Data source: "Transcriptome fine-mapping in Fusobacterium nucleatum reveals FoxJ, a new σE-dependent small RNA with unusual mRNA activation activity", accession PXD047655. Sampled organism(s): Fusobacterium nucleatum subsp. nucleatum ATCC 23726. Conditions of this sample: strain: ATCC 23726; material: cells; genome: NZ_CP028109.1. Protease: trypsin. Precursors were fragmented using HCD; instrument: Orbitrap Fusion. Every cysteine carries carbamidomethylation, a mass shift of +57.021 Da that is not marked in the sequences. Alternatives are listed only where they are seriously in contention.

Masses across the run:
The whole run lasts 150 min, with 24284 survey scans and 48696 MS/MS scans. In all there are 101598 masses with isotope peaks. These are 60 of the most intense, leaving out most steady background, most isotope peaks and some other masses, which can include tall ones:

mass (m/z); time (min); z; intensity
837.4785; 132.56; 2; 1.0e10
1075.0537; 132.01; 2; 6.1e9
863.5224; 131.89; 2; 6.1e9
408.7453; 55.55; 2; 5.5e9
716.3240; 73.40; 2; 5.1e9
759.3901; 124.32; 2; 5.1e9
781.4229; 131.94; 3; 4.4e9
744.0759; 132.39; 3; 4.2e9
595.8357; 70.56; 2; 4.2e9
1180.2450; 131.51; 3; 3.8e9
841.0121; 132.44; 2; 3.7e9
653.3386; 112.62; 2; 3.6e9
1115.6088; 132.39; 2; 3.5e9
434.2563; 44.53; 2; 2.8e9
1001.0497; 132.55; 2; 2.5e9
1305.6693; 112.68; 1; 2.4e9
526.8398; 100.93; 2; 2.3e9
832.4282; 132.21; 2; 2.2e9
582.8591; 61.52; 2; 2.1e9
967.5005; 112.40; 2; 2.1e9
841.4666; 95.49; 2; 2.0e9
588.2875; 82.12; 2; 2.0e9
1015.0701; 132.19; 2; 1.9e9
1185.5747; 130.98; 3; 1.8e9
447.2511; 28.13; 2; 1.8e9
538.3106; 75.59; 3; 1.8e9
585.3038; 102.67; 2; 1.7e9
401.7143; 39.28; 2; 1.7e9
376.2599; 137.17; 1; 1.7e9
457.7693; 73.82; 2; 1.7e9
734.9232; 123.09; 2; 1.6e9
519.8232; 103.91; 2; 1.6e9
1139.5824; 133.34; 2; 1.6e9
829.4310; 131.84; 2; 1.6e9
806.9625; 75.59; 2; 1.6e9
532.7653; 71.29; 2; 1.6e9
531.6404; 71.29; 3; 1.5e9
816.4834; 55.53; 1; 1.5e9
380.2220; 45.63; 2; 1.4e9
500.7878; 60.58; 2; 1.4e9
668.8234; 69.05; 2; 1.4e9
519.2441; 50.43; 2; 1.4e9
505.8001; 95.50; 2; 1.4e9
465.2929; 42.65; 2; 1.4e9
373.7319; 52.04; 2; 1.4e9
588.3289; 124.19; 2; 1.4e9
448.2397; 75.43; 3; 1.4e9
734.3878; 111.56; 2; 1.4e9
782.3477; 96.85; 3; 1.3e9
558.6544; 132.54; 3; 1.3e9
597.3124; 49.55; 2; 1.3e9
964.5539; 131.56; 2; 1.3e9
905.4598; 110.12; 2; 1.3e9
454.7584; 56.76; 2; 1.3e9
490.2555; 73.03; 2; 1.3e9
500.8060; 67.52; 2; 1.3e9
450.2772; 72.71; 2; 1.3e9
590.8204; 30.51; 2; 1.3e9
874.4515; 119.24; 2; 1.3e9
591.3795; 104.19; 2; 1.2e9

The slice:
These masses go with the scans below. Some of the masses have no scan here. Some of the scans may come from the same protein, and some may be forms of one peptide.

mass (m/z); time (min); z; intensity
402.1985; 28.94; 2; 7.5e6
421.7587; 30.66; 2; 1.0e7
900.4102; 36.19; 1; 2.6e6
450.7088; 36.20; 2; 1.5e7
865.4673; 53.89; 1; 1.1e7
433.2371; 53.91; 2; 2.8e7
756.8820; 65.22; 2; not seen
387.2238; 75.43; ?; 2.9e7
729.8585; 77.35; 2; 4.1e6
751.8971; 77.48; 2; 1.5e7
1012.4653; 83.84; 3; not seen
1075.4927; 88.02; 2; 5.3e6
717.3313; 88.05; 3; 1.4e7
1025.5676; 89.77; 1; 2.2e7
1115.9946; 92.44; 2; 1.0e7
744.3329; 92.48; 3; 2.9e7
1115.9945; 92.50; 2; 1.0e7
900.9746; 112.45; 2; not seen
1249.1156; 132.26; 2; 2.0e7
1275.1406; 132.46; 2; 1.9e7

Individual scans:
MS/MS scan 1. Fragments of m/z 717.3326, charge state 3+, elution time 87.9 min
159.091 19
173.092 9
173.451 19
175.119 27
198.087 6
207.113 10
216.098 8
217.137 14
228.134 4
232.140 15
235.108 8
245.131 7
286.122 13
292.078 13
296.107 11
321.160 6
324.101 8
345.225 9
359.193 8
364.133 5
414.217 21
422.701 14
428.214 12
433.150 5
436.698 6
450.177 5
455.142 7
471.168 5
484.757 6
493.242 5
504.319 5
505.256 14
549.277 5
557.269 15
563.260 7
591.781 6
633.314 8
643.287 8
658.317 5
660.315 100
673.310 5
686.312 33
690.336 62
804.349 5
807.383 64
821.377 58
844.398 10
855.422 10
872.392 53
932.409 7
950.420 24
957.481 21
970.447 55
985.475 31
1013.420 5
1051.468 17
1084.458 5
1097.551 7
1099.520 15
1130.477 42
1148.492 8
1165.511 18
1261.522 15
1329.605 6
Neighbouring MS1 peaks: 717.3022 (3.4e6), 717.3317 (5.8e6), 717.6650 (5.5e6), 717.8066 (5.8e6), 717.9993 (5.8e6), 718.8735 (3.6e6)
Potential peptides:
1. LGRDDEWLNTEMGQCLGR (confidence 99%)
Assigned peaks: 159.09 is imm W | 175.12 is y1 | 198.09 is NT-H2O internal | 216.10 is NT internal | 228.13 is LN internal | 232.14 is y2 | 345.23 is y3 | 414.22 is WLN internal | 436.70 is b7^2 | 493.24 is b8^2 | 505.26 is y4 | 557.27 is b5 | 591.78 is b10-H2O^2 | 633.31 is y5 | 658.32 is a6 | 673.31 is y6-NH3 | 686.31 is b6 | 690.34 is y6 | 804.35 is y7-NH3 | 821.38 is y7 | 844.40 is a7 | 872.39 is b7 | 932.41 is y8-H2O | 950.42 is y8 | 957.48 is a8 | 985.48 is b8 | 1051.47 is y9 | 1099.52 is b9 | 1148.49 is y10-NH3 | 1165.51 is y10 | 1329.61 is b11
Likely co-fragmented peptide: ATMCYFPLCDR [z=2] - 173.09 is b2 | 450.18 is y3 | 563.26 is y4 | 660.32 is y5 | 807.38 is y6 | 970.45 is y7 | 1130.48 is y8 | 1261.52 is y9

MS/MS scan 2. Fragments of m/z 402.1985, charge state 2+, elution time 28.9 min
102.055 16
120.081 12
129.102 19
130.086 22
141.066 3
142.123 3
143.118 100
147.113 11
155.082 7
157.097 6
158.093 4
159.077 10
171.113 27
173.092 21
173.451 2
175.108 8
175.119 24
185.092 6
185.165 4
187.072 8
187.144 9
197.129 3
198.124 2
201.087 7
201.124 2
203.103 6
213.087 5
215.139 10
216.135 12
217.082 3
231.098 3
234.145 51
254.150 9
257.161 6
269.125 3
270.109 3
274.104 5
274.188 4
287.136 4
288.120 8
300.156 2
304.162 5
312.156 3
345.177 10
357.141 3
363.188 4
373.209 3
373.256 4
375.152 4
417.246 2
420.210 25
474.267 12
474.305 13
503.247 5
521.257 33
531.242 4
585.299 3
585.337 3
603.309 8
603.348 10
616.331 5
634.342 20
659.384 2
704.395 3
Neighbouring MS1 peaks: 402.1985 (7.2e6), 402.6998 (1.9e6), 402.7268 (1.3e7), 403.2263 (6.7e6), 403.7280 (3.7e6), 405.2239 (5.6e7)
Potential peptides:
1. AEEGLER (confidence 90%)
Assigned peaks: 102.06 is imm E | 158.09 is y1-NH3 | 173.09 is a2 | 175.12 is y1 | 201.09 is b2 | 287.14 is y2-NH3 | 304.16 is y2 | 417.25 is y3 | 474.27 is y4 | 585.30 is y5-H2O | 603.31 is y5

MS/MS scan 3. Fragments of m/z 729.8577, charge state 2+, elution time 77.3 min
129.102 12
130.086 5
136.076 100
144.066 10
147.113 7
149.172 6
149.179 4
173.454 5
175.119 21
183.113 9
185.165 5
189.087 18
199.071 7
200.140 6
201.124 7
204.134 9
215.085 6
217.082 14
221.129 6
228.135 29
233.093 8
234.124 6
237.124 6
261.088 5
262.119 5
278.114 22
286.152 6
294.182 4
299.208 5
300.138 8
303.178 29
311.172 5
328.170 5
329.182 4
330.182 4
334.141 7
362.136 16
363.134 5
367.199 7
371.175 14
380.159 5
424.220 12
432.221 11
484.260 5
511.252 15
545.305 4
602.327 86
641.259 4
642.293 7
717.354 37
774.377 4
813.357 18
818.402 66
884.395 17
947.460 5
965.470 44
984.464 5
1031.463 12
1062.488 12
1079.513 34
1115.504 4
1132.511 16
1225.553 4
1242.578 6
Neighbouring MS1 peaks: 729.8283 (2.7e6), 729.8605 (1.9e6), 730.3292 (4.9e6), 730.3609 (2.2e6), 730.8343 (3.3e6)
Potential peptides:
1. AGVVTFAGNMSGYGK (confidence 99%)
Assigned peaks: 129.10 is y1-H2O | 130.09 is y1-NH3 | 136.08 is imm Y | 147.11 is y1 | 200.14 is a3 | 204.13 is y2 | 228.14 is b3 | 278.11 is GYG internal | 367.20 is y3 | 424.22 is y4 | 511.25 is y5 | 642.29 is y6 | 813.36 is y8 | 884.40 is y9 | 1031.46 is y10 | 1132.51 is y11
Likely co-fragmented peptide: DTYNFTDGLEQR [z=2] - 175.12 is y1 | 217.08 is b2 | 303.18 is y2 | 432.22 is y3 | 545.31 is y4 | 602.33 is y5 | 641.26 is b5 | 717.35 is y6 | 818.40 is y7 | 965.47 is y8 | 1079.51 is y9 | 1242.58 is y10

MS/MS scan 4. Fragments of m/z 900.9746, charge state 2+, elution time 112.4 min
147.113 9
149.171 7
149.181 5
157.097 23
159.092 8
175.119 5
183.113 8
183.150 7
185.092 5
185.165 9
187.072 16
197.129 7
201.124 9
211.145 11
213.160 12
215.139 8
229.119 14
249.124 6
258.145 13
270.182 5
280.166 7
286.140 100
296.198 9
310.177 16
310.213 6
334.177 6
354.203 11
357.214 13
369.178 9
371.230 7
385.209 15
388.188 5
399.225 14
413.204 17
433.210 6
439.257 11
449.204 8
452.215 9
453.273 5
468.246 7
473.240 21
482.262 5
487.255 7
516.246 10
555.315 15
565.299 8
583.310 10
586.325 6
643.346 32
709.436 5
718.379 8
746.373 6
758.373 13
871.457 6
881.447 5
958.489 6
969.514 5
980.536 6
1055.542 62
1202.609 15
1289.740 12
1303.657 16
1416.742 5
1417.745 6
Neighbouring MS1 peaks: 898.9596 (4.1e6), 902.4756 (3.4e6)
Potential peptides:
1. VGEVLTFPSIDGLYYK (confidence 99%)
Assigned peaks: 147.11 is y1 | 157.10 is b2 | 183.11 is SI-H2O internal | 185.09 is PS internal | 185.17 is VL-CO internal | 187.07 is GE internal | 197.13 is LT-H2O internal | 201.12 is SI internal | 213.16 is VL internal | 215.14 is LT internal | 229.12 is EV internal | 249.12 is TF internal | 258.15 is a3 | 286.14 is b3 | 310.18 is y2 | 334.18 is GLY internal | 357.21 is a4 | 385.21 is b4 | 399.23 is GEVL internal | 413.20 is PSID internal | 433.21 is TFPS internal | 449.20 is DGLY internal | 473.24 is y3 | 583.31 is PSIDGL internal | 586.33 is y4 | 643.35 is y5 | 758.37 is y6 | 871.46 is y7 | 958.49 is y8 | 1055.54 is y9 | 1202.61 is y10 | 1303.66 is y11 | 1416.74 is y12 | 1417.75 is y12 M+1

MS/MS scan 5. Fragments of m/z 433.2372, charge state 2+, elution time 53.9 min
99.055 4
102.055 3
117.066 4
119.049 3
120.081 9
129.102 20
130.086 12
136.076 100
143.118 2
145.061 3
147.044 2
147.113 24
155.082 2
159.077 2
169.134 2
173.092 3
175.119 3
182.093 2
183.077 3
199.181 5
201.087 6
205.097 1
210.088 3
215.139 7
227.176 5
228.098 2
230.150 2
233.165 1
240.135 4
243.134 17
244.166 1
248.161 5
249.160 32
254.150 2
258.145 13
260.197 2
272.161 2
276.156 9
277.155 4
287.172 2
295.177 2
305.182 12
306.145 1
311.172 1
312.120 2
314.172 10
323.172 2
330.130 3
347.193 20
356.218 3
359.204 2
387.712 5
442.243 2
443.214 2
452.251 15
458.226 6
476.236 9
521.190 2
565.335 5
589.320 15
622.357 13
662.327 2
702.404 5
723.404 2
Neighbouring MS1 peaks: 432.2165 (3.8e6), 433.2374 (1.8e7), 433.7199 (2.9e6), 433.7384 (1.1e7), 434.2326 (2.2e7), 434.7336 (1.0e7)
Potential peptides:
1. YLLEAEK (confidence 98%)
Assigned peaks: 102.06 is imm E | 129.10 is y1-H2O | 130.09 is y1-NH3 | 136.08 is imm Y | 147.11 is y1 | 173.09 is EA-CO internal | 183.08 is EA-H2O internal | 199.18 is LL-CO internal | 201.09 is EA internal | 215.14 is LE-CO internal | 227.18 is LL internal | 243.13 is LE internal | 249.16 is a2 | 258.15 is y2-H2O | 276.16 is y2 | 277.16 is b2 | 312.12 is EAE-H2O internal | 314.17 is LEA internal | 330.13 is EAE internal | 347.19 is y3 | 356.22 is LLE internal | 443.21 is LEAE internal | 458.23 is y4-H2O | 476.24 is y4 | 589.32 is y5 | 702.40 is y6

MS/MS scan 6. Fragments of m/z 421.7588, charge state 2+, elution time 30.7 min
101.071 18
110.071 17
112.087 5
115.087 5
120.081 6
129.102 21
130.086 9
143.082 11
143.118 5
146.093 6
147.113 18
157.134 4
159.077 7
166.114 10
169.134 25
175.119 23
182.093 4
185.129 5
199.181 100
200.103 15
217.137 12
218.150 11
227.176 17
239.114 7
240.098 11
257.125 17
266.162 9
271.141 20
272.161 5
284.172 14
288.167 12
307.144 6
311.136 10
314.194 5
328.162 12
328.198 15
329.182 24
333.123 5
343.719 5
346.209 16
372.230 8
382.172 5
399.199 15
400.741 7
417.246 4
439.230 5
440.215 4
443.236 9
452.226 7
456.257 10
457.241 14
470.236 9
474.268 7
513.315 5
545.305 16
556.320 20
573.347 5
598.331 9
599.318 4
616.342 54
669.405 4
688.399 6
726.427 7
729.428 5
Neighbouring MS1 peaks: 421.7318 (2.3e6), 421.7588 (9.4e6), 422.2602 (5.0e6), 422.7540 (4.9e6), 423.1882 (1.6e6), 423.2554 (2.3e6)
Potential peptides:
1. LIAAQQAK (confidence 99%)
Assigned peaks: 101.07 is imm Q | 129.10 is y1-H2O | 130.09 is y1-NH3 | 147.11 is y1 | 199.18 is a2 | 218.15 is y2 | 227.18 is b2 | 271.14 is AAQ internal | 328.16 is AQQ internal | 328.20 is y3-H2O | 329.18 is y3-NH3 | 346.21 is y3 | 399.20 is AAQQ internal | 456.26 is y4-H2O | 457.24 is y4-NH3 | 474.27 is y4 | 545.31 is y5 | 599.32 is y6-NH3 | 616.34 is y6 | 729.43 is y7

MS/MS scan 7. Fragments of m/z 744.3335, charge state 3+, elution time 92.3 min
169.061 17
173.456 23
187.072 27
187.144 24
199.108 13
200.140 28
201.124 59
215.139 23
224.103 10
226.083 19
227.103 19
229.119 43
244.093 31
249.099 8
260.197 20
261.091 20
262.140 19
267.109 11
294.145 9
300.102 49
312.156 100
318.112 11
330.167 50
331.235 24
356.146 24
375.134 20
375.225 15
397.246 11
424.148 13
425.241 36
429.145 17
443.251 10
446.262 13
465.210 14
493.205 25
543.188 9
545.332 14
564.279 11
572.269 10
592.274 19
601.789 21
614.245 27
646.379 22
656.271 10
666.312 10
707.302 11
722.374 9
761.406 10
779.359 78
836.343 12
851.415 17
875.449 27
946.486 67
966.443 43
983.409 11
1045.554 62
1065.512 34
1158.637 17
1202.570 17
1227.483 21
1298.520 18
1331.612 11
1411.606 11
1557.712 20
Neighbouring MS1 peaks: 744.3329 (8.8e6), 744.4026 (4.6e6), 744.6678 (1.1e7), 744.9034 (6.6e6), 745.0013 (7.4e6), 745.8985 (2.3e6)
Potential peptides:
1. EGMENIPEEHVDEFEDALK (confidence 99%)
Assigned peaks: 169.06 is b2-H2O | 187.07 is b2 | 260.20 is y2 | 300.10 is b3-H2O | 318.11 is b3 | 331.24 is y3 | 356.15 is PEE internal | 375.13 is MEN internal | 429.15 is b4-H2O | 446.26 is y4 | 493.21 is PEEH internal | 543.19 is b5-H2O | 592.27 is PEEHV internal | 601.79 is y10^2 | 656.27 is b6-H2O | 666.31 is y11^2 | 707.30 is PEEHVD internal | 722.37 is y6 | 779.36 is y13^2 | 851.42 is y7 | 966.44 is y8 | 1065.51 is y9 | 1202.57 is y10 | 1331.61 is y11 | 1557.71 is y13
Likely co-fragmented peptide: DLTIVANDTGLIDK [z=2] - 229.12 is b2 | 262.14 is y2 | 330.17 is b3 | 375.23 is y3 | 443.25 is b4 | 545.33 is y5 | 646.38 is y6 | 761.41 is y7 | 875.45 is y8 | 946.49 is y9 | 1045.55 is y10 | 1158.64 is y11

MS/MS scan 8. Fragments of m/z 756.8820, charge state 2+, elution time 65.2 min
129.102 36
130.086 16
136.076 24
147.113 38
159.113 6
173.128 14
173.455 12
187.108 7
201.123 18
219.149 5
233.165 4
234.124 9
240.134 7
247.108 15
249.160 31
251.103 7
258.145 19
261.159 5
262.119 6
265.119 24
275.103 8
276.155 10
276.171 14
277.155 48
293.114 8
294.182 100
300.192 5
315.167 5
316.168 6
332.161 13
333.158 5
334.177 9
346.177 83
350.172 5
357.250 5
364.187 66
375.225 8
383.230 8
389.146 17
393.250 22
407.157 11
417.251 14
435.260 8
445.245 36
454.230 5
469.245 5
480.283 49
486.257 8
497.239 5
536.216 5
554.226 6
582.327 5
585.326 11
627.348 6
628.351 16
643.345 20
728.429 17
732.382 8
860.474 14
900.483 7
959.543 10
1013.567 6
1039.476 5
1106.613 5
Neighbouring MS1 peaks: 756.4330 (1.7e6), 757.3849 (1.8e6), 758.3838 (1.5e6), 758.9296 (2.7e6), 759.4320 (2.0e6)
Potential peptides:
1. EYNFVKEEVVEK (confidence 99%)
Assigned peaks: 129.10 is y1-H2O | 130.09 is y1-NH3 | 136.08 is imm Y | 147.11 is y1 | 258.15 is y2-H2O | 265.12 is a2 | 275.10 is b2-H2O | 276.16 is y2 | 293.11 is b2 | 375.23 is y3 | 389.15 is b3-H2O | 407.16 is b3 | 486.26 is VKEE internal | 536.22 is b4-H2O | 554.23 is b4 | 585.33 is y5-H2O | 732.38 is y6 | 860.47 is y7 | 959.54 is y8 | 1039.48 is b8 | 1106.61 is y9

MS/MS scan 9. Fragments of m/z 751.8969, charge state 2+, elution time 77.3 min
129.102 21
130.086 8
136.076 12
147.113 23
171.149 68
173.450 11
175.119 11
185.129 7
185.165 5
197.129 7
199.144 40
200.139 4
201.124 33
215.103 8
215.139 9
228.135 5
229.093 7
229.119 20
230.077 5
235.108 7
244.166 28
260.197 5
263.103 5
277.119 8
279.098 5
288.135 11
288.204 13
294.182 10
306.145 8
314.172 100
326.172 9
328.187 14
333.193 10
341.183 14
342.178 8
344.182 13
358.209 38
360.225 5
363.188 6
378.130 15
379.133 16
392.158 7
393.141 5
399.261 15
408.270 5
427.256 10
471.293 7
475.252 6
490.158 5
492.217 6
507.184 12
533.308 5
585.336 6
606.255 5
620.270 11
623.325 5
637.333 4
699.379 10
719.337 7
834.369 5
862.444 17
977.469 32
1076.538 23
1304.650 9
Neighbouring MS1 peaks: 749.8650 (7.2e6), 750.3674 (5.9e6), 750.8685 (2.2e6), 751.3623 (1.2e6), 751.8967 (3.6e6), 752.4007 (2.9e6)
Potential peptides:
1. VVDIVDYNNINPK (confidence 99%)
Assigned peaks: 129.10 is y1-H2O | 130.09 is y1-NH3 | 136.08 is imm Y | 147.11 is y1 | 171.15 is a2 | 199.14 is b2 | 200.14 is NI-CO internal | 201.12 is DI-CO internal | 215.10 is VD internal | 228.14 is NI internal | 229.09 is NN internal | 229.12 is DI internal | 244.17 is y2 | 279.10 is DY internal | 314.17 is b3 | 328.19 is VDI internal | 341.18 is y3-NH3 | 342.18 is NNI internal | 358.21 is y3 | 392.16 is YNN internal | 393.14 is DYN internal | 399.26 is a4 | 427.26 is b4 | 471.29 is y4 | 507.18 is DYNN internal | 585.34 is y5 | 699.38 is y6 | 862.44 is y7 | 977.47 is y8 | 1076.54 is y9 | 1304.65 is y11

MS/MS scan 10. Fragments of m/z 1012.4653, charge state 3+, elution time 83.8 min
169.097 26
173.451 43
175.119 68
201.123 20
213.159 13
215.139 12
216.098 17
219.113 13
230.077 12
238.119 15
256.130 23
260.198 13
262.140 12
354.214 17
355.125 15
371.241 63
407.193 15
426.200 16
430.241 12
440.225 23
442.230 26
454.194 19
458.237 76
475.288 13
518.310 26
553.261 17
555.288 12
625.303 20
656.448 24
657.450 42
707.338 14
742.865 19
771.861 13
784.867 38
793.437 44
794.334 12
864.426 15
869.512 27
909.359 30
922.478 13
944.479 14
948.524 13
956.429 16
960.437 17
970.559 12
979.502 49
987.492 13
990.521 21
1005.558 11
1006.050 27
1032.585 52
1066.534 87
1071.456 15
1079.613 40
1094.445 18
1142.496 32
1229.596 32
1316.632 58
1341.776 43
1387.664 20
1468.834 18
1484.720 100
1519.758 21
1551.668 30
Potential peptides:
1. KGGGSAPPPDTGGGDDGGAPASYSGEGFAFPVR (confidence 90%)
Assigned peaks: 169.10 is b2-NH3 | 175.12 is y1 | 216.10 is GSA internal | 219.11 is FA internal | 230.08 is GGD internal | 238.12 is SAP-H2O internal | 256.13 is SAP internal | 354.21 is y3-NH3 | 371.24 is y3 | 407.19 is PPPD internal | 430.24 is a6 | 440.23 is b6-H2O | 458.24 is b6 | 518.31 is y4 | 555.29 is b7 | 742.87 is y14^2 | 793.44 is y7 | 864.43 is b10 | 922.48 is y8 | 979.50 is y9 | 1066.53 is y10 | 1229.60 is y11 | 1316.63 is y12 | 1387.66 is y13 | 1484.72 is y14 | 1551.67 is b19

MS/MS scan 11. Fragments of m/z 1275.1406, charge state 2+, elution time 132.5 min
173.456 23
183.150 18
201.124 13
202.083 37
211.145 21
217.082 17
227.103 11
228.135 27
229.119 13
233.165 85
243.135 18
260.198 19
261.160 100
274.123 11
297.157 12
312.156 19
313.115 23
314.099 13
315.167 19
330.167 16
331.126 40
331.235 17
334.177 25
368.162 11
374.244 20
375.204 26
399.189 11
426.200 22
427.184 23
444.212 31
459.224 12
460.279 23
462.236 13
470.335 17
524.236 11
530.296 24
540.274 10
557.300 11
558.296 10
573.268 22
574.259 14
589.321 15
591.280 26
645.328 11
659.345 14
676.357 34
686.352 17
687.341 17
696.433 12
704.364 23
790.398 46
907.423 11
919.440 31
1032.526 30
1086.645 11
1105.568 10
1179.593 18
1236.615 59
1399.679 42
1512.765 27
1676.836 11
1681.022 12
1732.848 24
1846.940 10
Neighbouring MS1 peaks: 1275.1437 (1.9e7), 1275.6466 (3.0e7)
Potential peptides:
1. IFINSEIGYLYGFLENSEEALK (confidence 99%)
Assigned peaks: 202.08 is NS internal | 217.08 is SE internal | 228.14 is IN internal | 233.17 is a2 | 243.14 is EI internal | 260.20 is y2 | 261.16 is b2 | 297.16 is INS-H2O internal | 312.16 is SEI-H2O internal | 313.12 is NSE-H2O internal | 315.17 is INS internal | 330.17 is SEI internal | 331.13 is NSE internal | 331.24 is y3 | 334.18 is IGY internal | 368.16 is YGF internal | 374.24 is b3 | 375.20 is FIN internal | 444.21 is INSE internal | 460.28 is y4 | 462.24 is FINS internal | 558.30 is b5-NH3 | 589.32 is y5 | 676.36 is y6 | 686.35 is b6-H2O | 687.34 is b6-NH3 | 704.36 is b6 | 790.40 is y7 | 919.44 is y8 | 1032.53 is y9 | 1179.59 is y10 | 1236.62 is y11 | 1399.68 is y12 | 1512.77 is y13 | 1732.85 is y15

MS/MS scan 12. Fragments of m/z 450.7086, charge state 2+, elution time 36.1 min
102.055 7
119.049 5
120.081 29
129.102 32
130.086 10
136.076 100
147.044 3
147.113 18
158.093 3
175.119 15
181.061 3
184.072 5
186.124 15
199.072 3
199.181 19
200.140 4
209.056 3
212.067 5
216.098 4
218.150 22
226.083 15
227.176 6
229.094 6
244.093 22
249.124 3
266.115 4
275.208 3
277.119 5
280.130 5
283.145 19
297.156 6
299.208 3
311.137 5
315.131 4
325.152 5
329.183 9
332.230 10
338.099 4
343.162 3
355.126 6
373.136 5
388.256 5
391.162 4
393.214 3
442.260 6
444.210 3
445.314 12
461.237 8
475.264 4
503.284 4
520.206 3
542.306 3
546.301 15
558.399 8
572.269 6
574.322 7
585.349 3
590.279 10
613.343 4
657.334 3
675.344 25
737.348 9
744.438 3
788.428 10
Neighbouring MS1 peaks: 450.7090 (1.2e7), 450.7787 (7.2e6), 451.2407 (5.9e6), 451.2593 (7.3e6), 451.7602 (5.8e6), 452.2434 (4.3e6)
Potential peptides:
1. YFENEAK (confidence 98%)
Assigned peaks: 102.06 is imm E | 120.08 is imm F | 129.10 is y1-H2O | 130.09 is y1-NH3 | 136.08 is imm Y | 147.11 is y1 | 200.14 is y2-H2O | 216.10 is EN-CO internal | 218.15 is y2 | 226.08 is EN-H2O internal | 244.09 is EN internal | 249.12 is FE-CO internal | 277.12 is FE internal | 283.15 is a2 | 311.14 is b2 | 315.13 is NEA internal | 329.18 is y3-H2O | 355.13 is ENE-H2O internal | 373.14 is ENE internal | 391.16 is FEN internal | 444.21 is y4-NH3 | 461.24 is y4 | 520.21 is FENE internal | 572.27 is y5-H2O | 590.28 is y5 | 737.35 is y6
Likely co-fragmented peptide: ILEAQATR [z=2] - 175.12 is y1 | 227.18 is b2 | 475.26 is y4 | 546.30 is y5 | 675.34 is y6 | 788.43 is y7

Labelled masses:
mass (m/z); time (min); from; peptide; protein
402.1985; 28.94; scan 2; AEEGLER; Tetratricopeptide repeat protein (D5RA72)
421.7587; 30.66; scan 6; LIAAQQAK; Peptidase, M23 family (D5RBI0)
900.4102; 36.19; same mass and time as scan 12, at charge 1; YFENEAK; Tetratricopeptide repeat protein (D5RA72)
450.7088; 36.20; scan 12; YFENEAK; Tetratricopeptide repeat protein (D5RA72)
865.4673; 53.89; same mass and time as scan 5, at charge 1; YLLEAEK; Tetratricopeptide repeat protein (D5RA72)
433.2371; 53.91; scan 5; YLLEAEK; Tetratricopeptide repeat protein (D5RA72)
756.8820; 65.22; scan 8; EYNFVKEEVVEK; Peptidase, M23 family (D5RBI0)
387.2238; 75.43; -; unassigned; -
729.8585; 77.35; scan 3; AGVVTFAGNMSGYGK; Peptidase, M23 family (D5RBI0)
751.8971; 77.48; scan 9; VVDIVDYNNINPK; Peptidase, M23 family (D5RBI0)
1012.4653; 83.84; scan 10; KGGGSAPPPDTGGGDDGGAPASYSGEGFAFPVR; Peptidase, M23 family (D5RBI0)
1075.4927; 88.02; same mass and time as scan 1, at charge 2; LGRDDEWLNTEMGQCLGR; Tetratricopeptide repeat protein (D5RA72)
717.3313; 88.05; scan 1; LGRDDEWLNTEMGQCLGR; Tetratricopeptide repeat protein (D5RA72)
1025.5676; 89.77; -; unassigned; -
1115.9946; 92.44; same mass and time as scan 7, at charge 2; EGMENIPEEHVDEFEDALK; Tetratricopeptide repeat protein (D5RA72)
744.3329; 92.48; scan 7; EGMENIPEEHVDEFEDALK; Tetratricopeptide repeat protein (D5RA72)
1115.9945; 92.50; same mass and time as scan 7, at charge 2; EGMENIPEEHVDEFEDALK; Tetratricopeptide repeat protein (D5RA72)
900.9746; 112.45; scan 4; VGEVLTFPSIDGLYYK; Peptidase, M23 family (D5RBI0)
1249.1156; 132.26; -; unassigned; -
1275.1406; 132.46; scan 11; IFINSEIGYLYGFLENSEEALK; Tetratricopeptide repeat protein (D5RA72)

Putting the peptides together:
- Scans 1, 2, 5, 7, 11 and 12: 6 peptides of Tetratricopeptide repeat protein (HMPREF0397_0107, D5RA72). These scans cover residues 96-120, 124-130, 150-171, 206-212 and 318-336 of its 345 residues.
- Scans 3, 4, 6, 8, 9 and 10: 6 peptides of Peptidase, M23 family (HMPREF0397_0565, D5RBI0). These scans cover residues 65-76, 129-144, 162-174, 199-206, 221-253 and 292-306 of its 372 residues.